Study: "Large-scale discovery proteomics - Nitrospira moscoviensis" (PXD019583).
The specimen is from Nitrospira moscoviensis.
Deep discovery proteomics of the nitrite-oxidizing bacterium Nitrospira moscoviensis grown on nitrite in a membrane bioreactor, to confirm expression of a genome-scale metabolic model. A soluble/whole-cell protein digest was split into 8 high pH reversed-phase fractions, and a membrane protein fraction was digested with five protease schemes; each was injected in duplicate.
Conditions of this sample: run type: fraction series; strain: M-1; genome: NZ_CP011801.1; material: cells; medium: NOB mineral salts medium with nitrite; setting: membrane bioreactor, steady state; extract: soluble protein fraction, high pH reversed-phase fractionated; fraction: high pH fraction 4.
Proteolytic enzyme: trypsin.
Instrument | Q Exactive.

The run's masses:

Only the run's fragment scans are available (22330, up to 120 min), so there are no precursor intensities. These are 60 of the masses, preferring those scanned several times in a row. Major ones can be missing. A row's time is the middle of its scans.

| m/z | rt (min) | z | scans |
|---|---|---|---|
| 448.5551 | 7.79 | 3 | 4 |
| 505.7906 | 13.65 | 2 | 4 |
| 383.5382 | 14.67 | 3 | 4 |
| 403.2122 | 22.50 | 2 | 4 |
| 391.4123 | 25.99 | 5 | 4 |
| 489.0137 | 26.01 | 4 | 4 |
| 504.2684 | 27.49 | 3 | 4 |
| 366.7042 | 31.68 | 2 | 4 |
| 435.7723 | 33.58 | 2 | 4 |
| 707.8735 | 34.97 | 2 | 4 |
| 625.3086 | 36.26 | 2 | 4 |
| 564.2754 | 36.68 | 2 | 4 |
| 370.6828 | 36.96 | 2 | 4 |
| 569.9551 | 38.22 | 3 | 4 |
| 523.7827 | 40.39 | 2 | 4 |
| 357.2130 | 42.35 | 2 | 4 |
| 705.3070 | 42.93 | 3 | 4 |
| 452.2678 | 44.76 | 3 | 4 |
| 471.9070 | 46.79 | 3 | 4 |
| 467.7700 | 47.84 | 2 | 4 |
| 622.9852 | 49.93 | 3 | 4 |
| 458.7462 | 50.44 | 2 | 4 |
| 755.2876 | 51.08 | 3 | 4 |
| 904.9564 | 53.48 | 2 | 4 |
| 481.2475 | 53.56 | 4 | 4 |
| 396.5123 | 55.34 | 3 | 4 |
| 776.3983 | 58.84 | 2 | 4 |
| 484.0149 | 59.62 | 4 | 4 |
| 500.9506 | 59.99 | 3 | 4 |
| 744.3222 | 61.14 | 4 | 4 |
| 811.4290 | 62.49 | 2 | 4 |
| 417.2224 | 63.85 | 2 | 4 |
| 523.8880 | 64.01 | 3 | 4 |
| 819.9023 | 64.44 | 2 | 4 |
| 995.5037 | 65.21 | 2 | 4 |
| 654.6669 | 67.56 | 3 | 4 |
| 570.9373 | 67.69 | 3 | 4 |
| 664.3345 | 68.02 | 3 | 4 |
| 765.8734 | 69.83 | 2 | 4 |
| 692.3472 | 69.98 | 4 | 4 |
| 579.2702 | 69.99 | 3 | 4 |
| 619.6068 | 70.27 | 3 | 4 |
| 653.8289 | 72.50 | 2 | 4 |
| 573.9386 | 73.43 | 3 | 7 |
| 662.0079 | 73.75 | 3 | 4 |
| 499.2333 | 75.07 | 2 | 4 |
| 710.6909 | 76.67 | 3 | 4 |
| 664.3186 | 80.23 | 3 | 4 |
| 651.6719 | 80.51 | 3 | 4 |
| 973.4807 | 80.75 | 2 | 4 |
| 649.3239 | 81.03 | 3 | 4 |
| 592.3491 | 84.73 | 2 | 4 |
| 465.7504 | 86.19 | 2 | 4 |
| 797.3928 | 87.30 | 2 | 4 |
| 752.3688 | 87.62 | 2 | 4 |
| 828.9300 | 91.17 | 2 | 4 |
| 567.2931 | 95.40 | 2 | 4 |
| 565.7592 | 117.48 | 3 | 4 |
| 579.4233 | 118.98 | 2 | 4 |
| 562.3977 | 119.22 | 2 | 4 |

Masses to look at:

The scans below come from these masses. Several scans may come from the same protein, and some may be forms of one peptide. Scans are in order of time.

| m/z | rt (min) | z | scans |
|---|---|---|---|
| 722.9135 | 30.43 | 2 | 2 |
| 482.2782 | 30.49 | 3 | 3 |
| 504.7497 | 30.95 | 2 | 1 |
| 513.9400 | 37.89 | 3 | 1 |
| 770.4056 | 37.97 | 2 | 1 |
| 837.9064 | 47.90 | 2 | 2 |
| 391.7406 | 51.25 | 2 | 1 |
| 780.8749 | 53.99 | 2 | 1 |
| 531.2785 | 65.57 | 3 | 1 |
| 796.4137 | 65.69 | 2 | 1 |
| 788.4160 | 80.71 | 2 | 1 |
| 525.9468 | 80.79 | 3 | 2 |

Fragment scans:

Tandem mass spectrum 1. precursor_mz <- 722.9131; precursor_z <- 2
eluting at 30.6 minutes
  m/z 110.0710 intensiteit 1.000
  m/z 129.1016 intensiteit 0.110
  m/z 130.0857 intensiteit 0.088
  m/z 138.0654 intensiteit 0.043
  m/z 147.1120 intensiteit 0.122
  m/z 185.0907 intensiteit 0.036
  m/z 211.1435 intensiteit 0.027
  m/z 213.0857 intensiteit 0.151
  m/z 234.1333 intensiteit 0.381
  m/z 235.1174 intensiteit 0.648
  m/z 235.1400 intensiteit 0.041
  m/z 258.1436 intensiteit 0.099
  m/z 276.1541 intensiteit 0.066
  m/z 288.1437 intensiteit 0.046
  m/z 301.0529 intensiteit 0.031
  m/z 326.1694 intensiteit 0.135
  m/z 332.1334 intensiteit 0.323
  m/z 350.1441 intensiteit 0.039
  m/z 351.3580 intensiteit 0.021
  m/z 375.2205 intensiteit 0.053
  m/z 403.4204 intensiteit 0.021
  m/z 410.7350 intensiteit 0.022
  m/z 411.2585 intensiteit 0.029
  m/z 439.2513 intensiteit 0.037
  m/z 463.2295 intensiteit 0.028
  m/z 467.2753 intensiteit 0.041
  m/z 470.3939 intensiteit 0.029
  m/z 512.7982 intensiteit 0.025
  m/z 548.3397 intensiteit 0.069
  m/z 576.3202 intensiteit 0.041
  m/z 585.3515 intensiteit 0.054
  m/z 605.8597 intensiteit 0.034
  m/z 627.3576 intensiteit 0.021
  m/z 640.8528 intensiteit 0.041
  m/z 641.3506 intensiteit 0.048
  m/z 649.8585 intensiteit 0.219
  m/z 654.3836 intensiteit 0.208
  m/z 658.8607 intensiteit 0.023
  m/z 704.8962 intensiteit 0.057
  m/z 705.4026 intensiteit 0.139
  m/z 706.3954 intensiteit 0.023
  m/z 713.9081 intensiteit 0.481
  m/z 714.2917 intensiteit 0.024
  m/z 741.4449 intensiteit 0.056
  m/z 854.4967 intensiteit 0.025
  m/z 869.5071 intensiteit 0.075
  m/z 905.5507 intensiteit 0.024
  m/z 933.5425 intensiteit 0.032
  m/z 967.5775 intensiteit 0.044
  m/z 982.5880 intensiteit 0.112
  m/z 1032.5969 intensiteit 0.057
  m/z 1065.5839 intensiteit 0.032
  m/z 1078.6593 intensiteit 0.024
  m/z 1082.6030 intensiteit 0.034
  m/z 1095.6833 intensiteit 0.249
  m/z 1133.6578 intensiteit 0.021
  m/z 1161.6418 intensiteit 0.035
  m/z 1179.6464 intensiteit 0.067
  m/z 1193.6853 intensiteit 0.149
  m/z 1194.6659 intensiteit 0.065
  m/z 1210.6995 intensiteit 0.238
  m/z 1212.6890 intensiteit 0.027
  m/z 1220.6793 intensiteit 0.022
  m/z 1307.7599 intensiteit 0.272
Marked peaks:
- y(1) +K, 147.1120
- y(2) +E, 276.1541
- y(3) +V, 375.2205
- y(5) +PI, 585.3515
- y(6) +R, 741.4449
- y(7) +Q, 869.5071
- y(8) +I, 982.5880
- y(9) +L, 1095.6833
- y(9)++, 548.3397
- y(10) +D, 1210.6995
- y(10)++, 605.8597
- y(11) +P, 1307.7599
- y(11)++, 654.3836
- b(2) +HP, 235.1174
- b(3) +D, 350.1441
- b(4) +L, 463.2295
- b(5) +I, 576.3202
- b(11)++, 649.8585
- y(1)-H2O, 129.1016
- y(1)-NH3, 130.0857
- y(2)-H2O, 258.1436
- y(9)-NH3, 1078.6593
- y(10)-NH3, 1193.6853
- b(3)-H2O, 332.1334
- b(11)-H2O++, 640.8528
- b(11)-NH3++, 641.3506
- parent-H2O++, 713.9081
- int. PD-CO, 185.0907
- int. PI, 211.1435
- int. PD, 213.0857
- int. PDL, 326.1694
- int. PDLI, 439.2513
- imm. H, 110.0710
Peptide call: HPDLIQRPIVEK
P(correct): 99%
Protein: Arsenate reductase (arsC, A0A0K2GC24)

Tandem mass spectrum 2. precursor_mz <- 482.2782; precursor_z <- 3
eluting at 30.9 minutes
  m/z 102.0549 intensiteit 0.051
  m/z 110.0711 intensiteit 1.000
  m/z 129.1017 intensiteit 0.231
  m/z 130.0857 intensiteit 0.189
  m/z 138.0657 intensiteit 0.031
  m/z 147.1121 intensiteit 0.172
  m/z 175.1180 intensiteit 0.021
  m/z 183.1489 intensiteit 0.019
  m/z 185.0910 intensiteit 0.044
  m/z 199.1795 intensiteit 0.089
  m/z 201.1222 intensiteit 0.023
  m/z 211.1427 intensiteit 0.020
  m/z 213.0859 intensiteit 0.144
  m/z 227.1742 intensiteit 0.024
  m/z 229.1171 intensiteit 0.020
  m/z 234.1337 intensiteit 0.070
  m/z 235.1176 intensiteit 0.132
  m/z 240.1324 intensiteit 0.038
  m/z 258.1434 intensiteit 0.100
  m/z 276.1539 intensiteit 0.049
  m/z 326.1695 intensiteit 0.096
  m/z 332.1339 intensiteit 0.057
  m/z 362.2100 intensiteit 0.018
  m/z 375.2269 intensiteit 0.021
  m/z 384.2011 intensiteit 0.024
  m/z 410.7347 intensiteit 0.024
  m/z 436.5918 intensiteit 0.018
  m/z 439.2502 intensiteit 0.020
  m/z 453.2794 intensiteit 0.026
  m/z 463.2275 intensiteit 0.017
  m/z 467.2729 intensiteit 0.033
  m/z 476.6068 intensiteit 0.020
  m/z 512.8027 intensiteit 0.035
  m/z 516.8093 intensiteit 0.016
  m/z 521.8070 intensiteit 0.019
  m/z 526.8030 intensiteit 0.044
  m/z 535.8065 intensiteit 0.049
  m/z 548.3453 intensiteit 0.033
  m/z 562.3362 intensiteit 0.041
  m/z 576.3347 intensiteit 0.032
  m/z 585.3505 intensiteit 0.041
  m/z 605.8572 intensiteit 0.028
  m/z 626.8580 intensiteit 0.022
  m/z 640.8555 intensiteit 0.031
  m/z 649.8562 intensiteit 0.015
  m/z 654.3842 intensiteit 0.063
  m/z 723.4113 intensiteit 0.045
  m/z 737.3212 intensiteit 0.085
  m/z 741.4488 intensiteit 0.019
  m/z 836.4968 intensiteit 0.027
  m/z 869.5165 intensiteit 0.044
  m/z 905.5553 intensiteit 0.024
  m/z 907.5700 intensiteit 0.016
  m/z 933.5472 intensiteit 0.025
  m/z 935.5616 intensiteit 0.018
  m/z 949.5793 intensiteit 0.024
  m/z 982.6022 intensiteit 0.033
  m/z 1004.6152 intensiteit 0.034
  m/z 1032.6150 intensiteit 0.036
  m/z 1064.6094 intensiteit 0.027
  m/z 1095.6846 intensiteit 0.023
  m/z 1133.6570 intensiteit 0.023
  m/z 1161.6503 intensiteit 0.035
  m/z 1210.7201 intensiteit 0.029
Same neutral mass as scan 1, in a different charge state and at about the same time. Recurring here: that scan's y(2), y(7), y(8), y(9), y(9)++, y(10), y(10)++ and y(11)++.
Marked peaks:
- y(1) +K, 147.1121
- y(2) +E, 276.1539
- y(7), 869.5165
- y(8) +I, 982.6022
- y(9) +L, 1095.6846
- y(9)++, 548.3453
- y(10) +D, 1210.7201
- y(10)++, 605.8572
- y(11)++ +P, 654.3842
- y(11)+++, 436.5918
- b(2) +HP, 235.1176
- b(4) +DL, 463.2275
- b(9)++, 535.8065
- b(11)++ +VE, 649.8562
- y(1)-H2O, 129.1017
- y(1)-NH3, 130.0857
- y(2)-H2O, 258.1434
- b(3)-H2O, 332.1339
- b(9)-H2O++, 526.8030
- b(10)-H2O++, 576.3347
- b(11)-H2O++, 640.8555
- parent-NH3+++, 476.6068
- int. PI-CO, 183.1489
- int. PD-CO, 185.0910
- int. LI-CO, 199.1795
- int. DL-CO, 201.1222
- int. PI, 211.1427
- int. PD, 213.0859
- int. LI, 227.1742
- int. DL, 229.1171
- int. PDL, 326.1695
- int. PDLI, 439.2502
- int. PDLIQR, 723.4113
- imm. E, 102.0549
- imm. H, 110.0711
Peptide call: HPDLIQRPIVEK
P(correct): 99%
Protein: Arsenate reductase (arsC, A0A0K2GC24)

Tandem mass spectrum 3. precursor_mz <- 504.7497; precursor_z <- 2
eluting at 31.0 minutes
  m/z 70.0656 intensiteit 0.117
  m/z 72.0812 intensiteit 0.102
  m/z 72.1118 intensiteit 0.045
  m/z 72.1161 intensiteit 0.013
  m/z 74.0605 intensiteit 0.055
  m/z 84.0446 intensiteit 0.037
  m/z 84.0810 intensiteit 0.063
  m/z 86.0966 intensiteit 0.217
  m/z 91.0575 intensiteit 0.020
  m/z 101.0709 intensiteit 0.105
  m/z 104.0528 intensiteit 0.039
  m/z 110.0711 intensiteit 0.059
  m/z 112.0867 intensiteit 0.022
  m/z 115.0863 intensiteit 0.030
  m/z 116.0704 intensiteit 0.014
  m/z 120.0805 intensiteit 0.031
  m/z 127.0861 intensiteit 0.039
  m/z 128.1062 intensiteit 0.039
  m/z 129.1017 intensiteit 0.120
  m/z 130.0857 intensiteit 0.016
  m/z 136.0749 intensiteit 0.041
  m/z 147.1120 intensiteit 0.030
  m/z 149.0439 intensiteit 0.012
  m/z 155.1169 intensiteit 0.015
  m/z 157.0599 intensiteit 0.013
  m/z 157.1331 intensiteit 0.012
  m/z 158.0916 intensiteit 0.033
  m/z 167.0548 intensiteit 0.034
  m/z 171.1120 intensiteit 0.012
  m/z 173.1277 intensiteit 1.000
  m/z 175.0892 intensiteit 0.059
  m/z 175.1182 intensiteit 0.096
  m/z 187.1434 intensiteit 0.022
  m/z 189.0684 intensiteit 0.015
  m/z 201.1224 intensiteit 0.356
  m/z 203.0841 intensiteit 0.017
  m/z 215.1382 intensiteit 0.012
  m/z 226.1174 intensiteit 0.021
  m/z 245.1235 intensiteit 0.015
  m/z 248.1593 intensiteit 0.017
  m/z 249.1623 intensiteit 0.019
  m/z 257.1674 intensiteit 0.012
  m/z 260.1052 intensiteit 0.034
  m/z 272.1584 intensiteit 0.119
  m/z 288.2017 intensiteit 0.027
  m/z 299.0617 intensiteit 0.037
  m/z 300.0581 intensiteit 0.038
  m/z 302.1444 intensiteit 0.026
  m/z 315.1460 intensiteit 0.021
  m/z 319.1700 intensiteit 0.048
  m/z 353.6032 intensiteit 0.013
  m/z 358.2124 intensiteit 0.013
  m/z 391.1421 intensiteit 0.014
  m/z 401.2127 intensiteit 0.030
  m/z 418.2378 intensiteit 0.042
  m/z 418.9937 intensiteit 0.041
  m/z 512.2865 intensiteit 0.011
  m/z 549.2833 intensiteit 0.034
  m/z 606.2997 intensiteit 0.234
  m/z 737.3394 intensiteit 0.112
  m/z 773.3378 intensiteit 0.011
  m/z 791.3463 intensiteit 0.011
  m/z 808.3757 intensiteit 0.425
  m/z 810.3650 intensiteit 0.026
Marked peaks:
- y(1) +R, 175.1182
- y(3) +GS, 319.1700
- y(4) +V, 418.2378
- y(5) +M, 549.2833
- y(6) +G, 606.2997
- y(7) +M, 737.3394
- y(8) +A, 808.3757
- b(2) +TV, 201.1224
- b(3) +A, 272.1584
- y(1)-NH3, 158.0916
- y(2)-NH3, 245.1235
- y(3)-NH3, 302.1444
- y(4)-NH3, 401.2127
- y(8)-NH3, 791.3463
- a(1), 74.0605
- a(2), 173.1277
- int. VA, 171.1120
- int. AM-CO, 175.0892
- int. MG, 189.0684
- int. AM, 203.0841
- int. AMG, 260.1052
- int. AMGM, 391.1421
- imm. V, 72.0812
- imm. M, 104.0528
- imm. R-NH3, 112.0867
Peptide call: TVAMGMVGSR
P(correct): 99%
Protein: ATP phosphoribosyltransferase regulatory subunit (hisZ, A0A0K2GGU9)

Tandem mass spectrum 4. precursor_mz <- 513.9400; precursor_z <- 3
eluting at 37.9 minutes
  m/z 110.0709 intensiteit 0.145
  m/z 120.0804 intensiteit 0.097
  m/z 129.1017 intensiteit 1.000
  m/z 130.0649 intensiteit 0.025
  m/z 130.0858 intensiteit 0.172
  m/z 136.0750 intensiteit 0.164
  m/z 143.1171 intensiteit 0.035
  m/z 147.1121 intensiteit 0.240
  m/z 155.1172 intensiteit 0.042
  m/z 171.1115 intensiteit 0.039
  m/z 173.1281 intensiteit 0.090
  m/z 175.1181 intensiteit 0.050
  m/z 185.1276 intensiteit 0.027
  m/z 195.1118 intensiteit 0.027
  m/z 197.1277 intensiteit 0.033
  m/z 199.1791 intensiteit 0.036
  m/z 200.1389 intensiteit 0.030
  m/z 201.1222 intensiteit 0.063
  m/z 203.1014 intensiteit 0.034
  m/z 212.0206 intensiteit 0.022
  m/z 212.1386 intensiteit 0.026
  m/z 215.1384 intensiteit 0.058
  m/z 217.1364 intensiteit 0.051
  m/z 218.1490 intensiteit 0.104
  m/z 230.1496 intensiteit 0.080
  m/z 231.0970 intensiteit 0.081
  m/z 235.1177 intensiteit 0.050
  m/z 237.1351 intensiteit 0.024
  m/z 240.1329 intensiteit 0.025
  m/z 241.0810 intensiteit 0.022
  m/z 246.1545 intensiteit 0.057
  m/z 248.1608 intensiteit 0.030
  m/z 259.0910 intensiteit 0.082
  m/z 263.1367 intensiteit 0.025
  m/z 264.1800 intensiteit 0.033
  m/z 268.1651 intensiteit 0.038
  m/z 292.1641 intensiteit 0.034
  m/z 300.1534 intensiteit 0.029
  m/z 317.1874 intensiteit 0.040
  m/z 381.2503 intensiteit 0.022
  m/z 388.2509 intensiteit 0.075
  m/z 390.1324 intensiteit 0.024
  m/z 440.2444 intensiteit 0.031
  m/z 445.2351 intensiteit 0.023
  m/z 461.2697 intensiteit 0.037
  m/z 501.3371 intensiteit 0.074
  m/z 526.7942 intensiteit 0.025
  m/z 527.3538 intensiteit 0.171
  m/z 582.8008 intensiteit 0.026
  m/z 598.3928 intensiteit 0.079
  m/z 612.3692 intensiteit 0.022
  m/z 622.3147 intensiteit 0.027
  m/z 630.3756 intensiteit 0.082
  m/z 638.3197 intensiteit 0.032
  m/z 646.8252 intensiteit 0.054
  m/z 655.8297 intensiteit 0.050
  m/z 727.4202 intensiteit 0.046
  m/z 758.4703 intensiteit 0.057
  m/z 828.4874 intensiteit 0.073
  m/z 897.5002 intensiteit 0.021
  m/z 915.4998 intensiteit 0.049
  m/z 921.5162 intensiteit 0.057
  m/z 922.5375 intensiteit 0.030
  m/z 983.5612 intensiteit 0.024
Marked peaks:
- y(1) +K, 147.1121
- y(2) +A, 218.1490
- y(4) +GL, 388.2509
- y(5) +L, 501.3371
- y(6) +E, 630.3756
- y(7) +K, 758.4703
- y(8) +Y, 921.5162
- y(8)++, 461.2697
- y(9)++ +M, 526.7942
- y(11)++ +EE, 655.8297
- b(2) +TK, 230.1496
- y(1)-H2O, 129.1017
- y(1)-NH3, 130.0858
- y(2)-H2O, 200.1389
- y(2)-NH3, 201.1222
- y(6)-H2O, 612.3692
- y(10)-NH3++, 582.8008
- y(11)-H2O++, 646.8252
- b(2)-H2O, 212.1386
- int. ELG, 300.1534
- int. EEM, 390.1324
- imm. Y, 136.0750
Peptide call: TKEEMYKELGLAK
P(correct): 99%
Protein: Arsenate reductase (arsC, A0A0K2GC24)

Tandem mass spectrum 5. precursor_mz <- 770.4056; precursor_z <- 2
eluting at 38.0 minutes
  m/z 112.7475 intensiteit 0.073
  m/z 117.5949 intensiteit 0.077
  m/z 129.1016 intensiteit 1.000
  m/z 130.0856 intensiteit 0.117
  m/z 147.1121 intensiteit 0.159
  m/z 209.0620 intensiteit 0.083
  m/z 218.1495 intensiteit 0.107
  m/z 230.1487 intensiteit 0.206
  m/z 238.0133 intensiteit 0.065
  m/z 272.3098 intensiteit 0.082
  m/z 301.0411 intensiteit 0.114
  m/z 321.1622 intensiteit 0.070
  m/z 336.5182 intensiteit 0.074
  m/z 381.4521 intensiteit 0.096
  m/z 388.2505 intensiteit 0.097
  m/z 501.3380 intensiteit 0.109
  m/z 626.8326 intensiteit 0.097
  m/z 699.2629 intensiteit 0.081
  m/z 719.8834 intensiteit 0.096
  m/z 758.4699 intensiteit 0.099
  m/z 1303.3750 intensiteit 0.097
The same neutral mass as scan 4, in a different charge state and at about the same time. Shared peaks include that scan's b(2), y(1), y(2), y(4), y(5) and y(7).
Marked peaks:
- y(1) +K, 147.1121
- y(2) +A, 218.1495
- y(4) +GL, 388.2505
- y(5) +L, 501.3380
- y(7) +KE, 758.4699
- y(12)++, 719.8834
- b(2) +TK, 230.1487
- y(1)-H2O, 129.1016
- y(1)-NH3, 130.0856
Peptide call: TKEEMYKELGLAK
P(correct): 99%
Protein: Arsenate reductase (arsC, A0A0K2GC24)

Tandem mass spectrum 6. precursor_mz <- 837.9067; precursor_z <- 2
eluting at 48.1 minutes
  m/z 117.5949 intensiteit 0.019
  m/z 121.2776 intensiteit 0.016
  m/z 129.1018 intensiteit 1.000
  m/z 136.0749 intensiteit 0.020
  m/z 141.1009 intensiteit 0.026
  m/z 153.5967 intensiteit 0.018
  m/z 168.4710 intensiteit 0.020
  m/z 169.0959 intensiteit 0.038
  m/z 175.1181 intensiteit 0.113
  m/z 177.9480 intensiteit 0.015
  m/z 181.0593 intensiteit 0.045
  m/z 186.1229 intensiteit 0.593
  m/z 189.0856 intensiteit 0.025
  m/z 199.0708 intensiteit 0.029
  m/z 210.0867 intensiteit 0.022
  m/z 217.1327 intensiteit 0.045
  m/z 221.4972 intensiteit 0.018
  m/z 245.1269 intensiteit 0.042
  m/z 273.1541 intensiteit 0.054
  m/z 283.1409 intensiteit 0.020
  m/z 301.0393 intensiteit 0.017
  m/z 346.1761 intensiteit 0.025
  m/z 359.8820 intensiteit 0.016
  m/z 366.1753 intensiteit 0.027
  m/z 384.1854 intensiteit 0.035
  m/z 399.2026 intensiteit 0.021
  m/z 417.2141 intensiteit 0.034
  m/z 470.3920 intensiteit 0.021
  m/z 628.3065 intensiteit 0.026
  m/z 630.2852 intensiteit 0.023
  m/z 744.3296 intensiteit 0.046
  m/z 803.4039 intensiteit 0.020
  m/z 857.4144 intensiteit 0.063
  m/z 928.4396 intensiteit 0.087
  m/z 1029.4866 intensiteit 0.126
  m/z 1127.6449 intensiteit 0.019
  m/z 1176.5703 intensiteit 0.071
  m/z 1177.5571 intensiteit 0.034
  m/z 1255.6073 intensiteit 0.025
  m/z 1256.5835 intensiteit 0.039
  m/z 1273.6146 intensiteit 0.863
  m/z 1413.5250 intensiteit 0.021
Marked peaks:
- y(1) +R, 175.1181
- y(4) +YYE, 630.2852
- y(5) +N, 744.3296
- y(6) +I, 857.4144
- y(7) +A, 928.4396
- y(8) +T, 1029.4866
- y(9) +F, 1176.5703
- y(10) +P, 1273.6146
- y(10)-H2O, 1255.6073
- y(10)-NH3, 1256.5835
- b(2)-H2O, 199.0708
- b(4)-H2O, 384.1854
- b(6)-H2O, 628.3065
- a(2), 189.0856
- int. GK, 186.1229
- int. PF-CO, 217.1327
- int. PF, 245.1269
- int. SGK, 273.1541
- int. PFT, 346.1761
- int. PFTA, 417.2141
- imm. Y, 136.0749
Peptide call: ESGKPFTAINYYER
P(correct): 99%
Protein: Arsenate reductase (arsC, A0A0K2GC24)

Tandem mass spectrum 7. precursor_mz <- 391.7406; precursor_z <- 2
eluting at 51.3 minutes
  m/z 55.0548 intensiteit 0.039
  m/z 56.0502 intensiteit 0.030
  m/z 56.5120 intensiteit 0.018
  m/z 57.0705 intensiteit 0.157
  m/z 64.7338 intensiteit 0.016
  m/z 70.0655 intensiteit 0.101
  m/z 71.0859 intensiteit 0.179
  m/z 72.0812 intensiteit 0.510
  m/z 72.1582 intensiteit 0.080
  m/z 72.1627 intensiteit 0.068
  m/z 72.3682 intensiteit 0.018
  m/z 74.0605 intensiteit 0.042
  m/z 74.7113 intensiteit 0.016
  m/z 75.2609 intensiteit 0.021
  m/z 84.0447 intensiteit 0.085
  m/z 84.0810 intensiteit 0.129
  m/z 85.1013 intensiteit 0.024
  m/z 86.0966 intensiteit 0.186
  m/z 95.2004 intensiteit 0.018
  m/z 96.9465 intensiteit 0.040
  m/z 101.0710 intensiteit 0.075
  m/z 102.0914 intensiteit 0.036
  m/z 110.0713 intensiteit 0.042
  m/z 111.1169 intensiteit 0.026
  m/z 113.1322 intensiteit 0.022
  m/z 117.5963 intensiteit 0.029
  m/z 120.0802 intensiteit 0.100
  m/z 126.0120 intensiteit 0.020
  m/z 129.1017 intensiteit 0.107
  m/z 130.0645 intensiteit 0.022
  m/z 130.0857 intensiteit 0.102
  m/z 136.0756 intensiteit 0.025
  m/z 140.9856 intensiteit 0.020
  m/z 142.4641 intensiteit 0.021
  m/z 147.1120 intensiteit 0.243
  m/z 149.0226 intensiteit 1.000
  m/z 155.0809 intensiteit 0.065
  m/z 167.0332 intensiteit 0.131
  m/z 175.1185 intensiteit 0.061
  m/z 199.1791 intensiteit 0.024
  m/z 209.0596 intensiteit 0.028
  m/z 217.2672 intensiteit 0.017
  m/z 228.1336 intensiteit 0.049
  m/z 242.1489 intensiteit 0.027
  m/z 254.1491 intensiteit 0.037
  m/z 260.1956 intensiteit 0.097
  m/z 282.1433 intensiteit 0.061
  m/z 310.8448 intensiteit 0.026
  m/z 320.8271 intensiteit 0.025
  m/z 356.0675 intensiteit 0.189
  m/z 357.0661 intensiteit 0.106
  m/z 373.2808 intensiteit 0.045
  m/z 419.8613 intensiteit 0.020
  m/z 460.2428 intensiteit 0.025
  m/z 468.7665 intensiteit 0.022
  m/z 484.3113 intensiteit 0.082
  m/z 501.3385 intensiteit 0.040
Marked peaks:
- y(1) +K, 147.1120
- y(2) +L, 260.1956
- y(3) +L, 373.2808
- y(4) +Q, 501.3385
- b(3) +(pyro)-QAV, 282.1433
- y(1)-H2O, 129.1017
- y(1)-NH3, 130.0857
- y(4)-NH3, 484.3113
- a(1), 84.0447
- a(2), 155.0809
- a(3), 254.1491
- imm. V, 72.0812
- imm. K-NH3, 84.0810
- imm. L/I, 86.0966
- imm. Q, 101.0710
Peptide call: (pyro)-QAVQLLK
P(correct): 95%
Protein: Arsenate reductase (arsC, A0A0K2GC24)

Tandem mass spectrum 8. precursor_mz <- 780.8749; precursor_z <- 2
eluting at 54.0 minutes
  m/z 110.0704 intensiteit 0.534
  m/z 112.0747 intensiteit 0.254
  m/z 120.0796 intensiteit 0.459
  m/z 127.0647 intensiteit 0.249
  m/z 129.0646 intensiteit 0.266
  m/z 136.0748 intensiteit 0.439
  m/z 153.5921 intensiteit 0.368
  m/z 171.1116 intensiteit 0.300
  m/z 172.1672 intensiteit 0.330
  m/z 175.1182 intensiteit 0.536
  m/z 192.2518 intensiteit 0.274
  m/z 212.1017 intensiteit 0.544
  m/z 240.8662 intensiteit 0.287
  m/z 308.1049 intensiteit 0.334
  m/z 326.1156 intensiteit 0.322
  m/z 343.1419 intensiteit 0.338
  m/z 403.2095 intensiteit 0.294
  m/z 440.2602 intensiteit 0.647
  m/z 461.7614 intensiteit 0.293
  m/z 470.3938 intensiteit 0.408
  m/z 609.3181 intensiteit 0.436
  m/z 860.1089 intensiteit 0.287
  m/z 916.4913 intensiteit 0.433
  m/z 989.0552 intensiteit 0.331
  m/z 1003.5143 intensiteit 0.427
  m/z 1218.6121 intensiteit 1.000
Marked peaks:
- y(4), 440.2602
- y(8), 916.4913
- y(9) +S, 1003.5143
- y(11) +SQ, 1218.6121
- b(2) +NP, 212.1017
- b(3) +M, 343.1419
- b(3)-NH3, 326.1156
- imm. Y, 136.0748
Peptide call: NPMSQSYEALPRPA
P(correct): 90%
Protein: Uncharacterized protein (NITMOv2_1731, A0A0K2GB05)

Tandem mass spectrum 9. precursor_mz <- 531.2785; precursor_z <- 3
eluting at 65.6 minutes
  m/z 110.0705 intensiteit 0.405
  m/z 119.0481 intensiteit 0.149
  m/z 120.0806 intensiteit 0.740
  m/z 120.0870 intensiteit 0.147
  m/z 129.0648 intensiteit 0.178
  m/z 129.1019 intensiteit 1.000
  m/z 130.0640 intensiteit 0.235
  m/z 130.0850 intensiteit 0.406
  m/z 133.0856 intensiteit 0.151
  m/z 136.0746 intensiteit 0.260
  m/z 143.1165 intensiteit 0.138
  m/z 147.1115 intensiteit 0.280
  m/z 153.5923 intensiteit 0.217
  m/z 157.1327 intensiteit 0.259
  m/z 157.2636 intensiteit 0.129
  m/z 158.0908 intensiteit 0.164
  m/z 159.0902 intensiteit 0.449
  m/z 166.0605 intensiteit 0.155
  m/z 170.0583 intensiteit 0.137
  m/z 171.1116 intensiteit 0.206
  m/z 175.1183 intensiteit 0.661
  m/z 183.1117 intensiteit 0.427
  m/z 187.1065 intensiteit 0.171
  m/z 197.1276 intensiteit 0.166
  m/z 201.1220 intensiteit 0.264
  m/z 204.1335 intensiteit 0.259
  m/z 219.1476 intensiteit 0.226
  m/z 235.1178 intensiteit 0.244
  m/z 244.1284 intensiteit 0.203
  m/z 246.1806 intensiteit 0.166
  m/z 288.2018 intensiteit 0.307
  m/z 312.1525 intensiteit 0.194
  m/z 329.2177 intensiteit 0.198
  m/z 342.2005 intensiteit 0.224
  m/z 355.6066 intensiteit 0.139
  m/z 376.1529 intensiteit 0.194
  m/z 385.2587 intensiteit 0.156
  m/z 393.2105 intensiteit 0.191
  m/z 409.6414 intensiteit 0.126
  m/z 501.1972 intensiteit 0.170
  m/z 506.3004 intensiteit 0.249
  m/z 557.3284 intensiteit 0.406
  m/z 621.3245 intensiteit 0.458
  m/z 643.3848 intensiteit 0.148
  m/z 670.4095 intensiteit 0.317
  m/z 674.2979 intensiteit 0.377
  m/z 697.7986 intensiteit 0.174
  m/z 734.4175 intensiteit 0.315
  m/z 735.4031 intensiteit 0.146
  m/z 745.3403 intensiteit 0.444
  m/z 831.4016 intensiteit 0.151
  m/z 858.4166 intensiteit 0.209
Marked peaks:
- y(1) +K, 147.1115
- y(2) +V, 246.1806
- y(3) +M(ox), 393.2105
- y(4) +L, 506.3004
- y(5) +D, 621.3245
- y(6) +L, 734.4175
- b(2) +KD, 244.1284
- b(6), 674.2979
- b(7) +A, 745.3403
- b(8) +L, 858.4166
- y(1)-H2O, 129.1019
- y(1)-NH3, 130.0850
- y(5)-CH4SO, 557.3284
- y(6)-CH4SO, 670.4095
- a(3), 329.2177
- int. LLD, 342.2005
- int. DLM(ox), 376.1529
Peptide call: KDLSDDALLDLM(ox)VK
P(correct): 99%
Protein: Arsenate reductase (arsC, A0A0K2GC24)

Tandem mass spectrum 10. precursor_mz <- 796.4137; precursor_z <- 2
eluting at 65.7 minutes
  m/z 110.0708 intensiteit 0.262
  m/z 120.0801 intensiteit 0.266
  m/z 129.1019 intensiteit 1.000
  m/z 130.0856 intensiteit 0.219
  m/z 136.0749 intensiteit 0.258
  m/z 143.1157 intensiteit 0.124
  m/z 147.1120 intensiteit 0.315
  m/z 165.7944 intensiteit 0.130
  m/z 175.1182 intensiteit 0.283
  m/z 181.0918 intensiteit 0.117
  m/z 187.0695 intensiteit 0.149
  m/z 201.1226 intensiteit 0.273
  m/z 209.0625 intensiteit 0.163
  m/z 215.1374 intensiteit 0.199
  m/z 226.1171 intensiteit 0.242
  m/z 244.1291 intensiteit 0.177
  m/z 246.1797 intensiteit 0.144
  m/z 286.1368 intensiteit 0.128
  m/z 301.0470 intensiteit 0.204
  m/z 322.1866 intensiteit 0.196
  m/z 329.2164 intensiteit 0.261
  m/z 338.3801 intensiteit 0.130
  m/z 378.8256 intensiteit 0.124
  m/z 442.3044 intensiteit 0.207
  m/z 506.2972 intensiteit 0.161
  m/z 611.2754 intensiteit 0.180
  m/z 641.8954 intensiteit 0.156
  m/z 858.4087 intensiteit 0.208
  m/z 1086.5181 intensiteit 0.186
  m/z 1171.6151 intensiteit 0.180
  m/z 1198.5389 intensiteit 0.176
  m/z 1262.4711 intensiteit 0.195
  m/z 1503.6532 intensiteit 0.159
The same neutral mass as scan 9, in a different charge state and at about the same time. The peaks in common include scan 9's b(2), b(8), y(1), y(2) and y(4).
Marked peaks:
- y(1) +K, 147.1120
- y(2) +V, 246.1797
- y(4) +LM(ox), 506.2972
- b(2) +KD, 244.1291
- b(8), 858.4087
- b(10) +LD, 1086.5181
- y(1)-H2O, 129.1019
- y(1)-NH3, 130.0856
- y(11)-CH4SO, 1171.6151
- b(2)-H2O, 226.1171
- a(3), 329.2164
Peptide call: KDLSDDALLDLM(ox)VK
P(correct): 90%
Protein: Arsenate reductase (arsC, A0A0K2GC24)

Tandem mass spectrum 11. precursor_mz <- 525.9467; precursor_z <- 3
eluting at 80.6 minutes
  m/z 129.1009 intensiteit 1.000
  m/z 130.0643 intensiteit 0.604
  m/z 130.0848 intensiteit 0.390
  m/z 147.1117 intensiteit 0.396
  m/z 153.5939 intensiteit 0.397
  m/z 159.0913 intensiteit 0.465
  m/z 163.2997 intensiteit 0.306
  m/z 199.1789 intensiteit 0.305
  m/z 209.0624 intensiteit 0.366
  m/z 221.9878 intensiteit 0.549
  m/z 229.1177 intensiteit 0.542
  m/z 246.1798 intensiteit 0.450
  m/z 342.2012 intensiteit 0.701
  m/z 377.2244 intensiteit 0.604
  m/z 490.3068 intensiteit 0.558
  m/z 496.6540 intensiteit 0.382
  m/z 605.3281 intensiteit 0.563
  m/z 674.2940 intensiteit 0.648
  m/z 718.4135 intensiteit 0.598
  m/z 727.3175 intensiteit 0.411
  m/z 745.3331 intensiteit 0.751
Compared with scan 10, the neutral mass is about 15.99 Da lighter. Shared peaks include that scan's y(1) and y(2). Shifted by that mass: that scan's y(4) to 490.3068.
Marked peaks:
- y(1) +K, 147.1117
- y(2) +V, 246.1798
- y(3) +M, 377.2244
- y(4) +L, 490.3068
- y(5) +D, 605.3281
- y(6) +L, 718.4135
- b(6), 674.2940
- b(7) +A, 745.3331
- y(1)-H2O, 129.1009
- y(1)-NH3, 130.0848
- b(7)-H2O, 727.3175
- int. DL, 229.1177
- int. LLD, 342.2012
Peptide call: KDLSDDALLDLMVK
P(correct): 99%
Protein: Arsenate reductase (arsC, A0A0K2GC24)

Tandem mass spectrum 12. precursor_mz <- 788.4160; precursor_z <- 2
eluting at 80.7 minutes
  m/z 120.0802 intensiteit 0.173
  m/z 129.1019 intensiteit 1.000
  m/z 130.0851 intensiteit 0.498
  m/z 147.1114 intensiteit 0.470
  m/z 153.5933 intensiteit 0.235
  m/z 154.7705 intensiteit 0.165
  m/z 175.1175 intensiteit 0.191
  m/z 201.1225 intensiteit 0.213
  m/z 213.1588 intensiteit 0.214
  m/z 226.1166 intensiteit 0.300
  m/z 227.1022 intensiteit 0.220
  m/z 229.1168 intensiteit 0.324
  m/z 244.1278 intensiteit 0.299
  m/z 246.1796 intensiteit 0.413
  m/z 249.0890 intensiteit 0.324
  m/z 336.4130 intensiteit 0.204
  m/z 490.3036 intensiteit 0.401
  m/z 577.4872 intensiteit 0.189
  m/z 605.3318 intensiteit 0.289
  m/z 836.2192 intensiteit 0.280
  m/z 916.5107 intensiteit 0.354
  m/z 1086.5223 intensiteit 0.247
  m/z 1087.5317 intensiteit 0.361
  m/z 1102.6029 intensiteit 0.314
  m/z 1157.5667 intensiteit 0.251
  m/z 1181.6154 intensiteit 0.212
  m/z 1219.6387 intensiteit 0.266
The same neutral mass as scan 11, in a different charge state and at about the same time. Recurring here: that scan's y(1), y(2), y(4) and y(5).
Marked peaks:
- y(1) +K, 147.1114
- y(2) +V, 246.1796
- y(4) +LM, 490.3036
- y(5) +D, 605.3318
- b(2) +KD, 244.1278
- b(10), 1086.5223
- y(1)-H2O, 129.1019
- y(1)-NH3, 130.0851
- b(2)-H2O, 226.1166
- b(2)-NH3, 227.1022
- b(11)-H2O, 1181.6154
- int. LS, 201.1225
- int. DL, 229.1168
Peptide call: KDLSDDALLDLMVK
P(correct): 90%
Protein: Arsenate reductase (arsC, A0A0K2GC24)

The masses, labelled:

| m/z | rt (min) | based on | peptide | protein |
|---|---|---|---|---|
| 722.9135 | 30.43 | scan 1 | HPDLIQRPIVEK | arsC |
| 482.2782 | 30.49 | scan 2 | HPDLIQRPIVEK | arsC |
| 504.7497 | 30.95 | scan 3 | TVAMGMVGSR | hisZ |
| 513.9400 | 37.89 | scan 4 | TKEEMYKELGLAK | arsC |
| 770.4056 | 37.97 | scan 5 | TKEEMYKELGLAK | arsC |
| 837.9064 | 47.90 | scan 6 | ESGKPFTAINYYER | arsC |
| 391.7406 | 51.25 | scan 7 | (pyro)-QAVQLLK | arsC |
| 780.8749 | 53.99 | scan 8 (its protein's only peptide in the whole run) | NPMSQSYEALPRPA | Uncharacterized protein (A0A0K2GB05) (rests on one peptide) |
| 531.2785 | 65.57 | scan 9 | KDLSDDALLDLM(ox)VK | arsC |
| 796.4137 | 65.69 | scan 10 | KDLSDDALLDLM(ox)VK | arsC |
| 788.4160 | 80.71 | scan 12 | KDLSDDALLDLMVK | arsC |
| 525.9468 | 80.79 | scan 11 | KDLSDDALLDLMVK | arsC |

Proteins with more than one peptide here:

- Scans 1, 2, 4, 5, 6, 7, 9, 10, 11 and 12: 5 peptides of Arsenate reductase (arsC, A0A0K2GC24). These scans cover residues 17-37 and 61-99 of its 116 residues.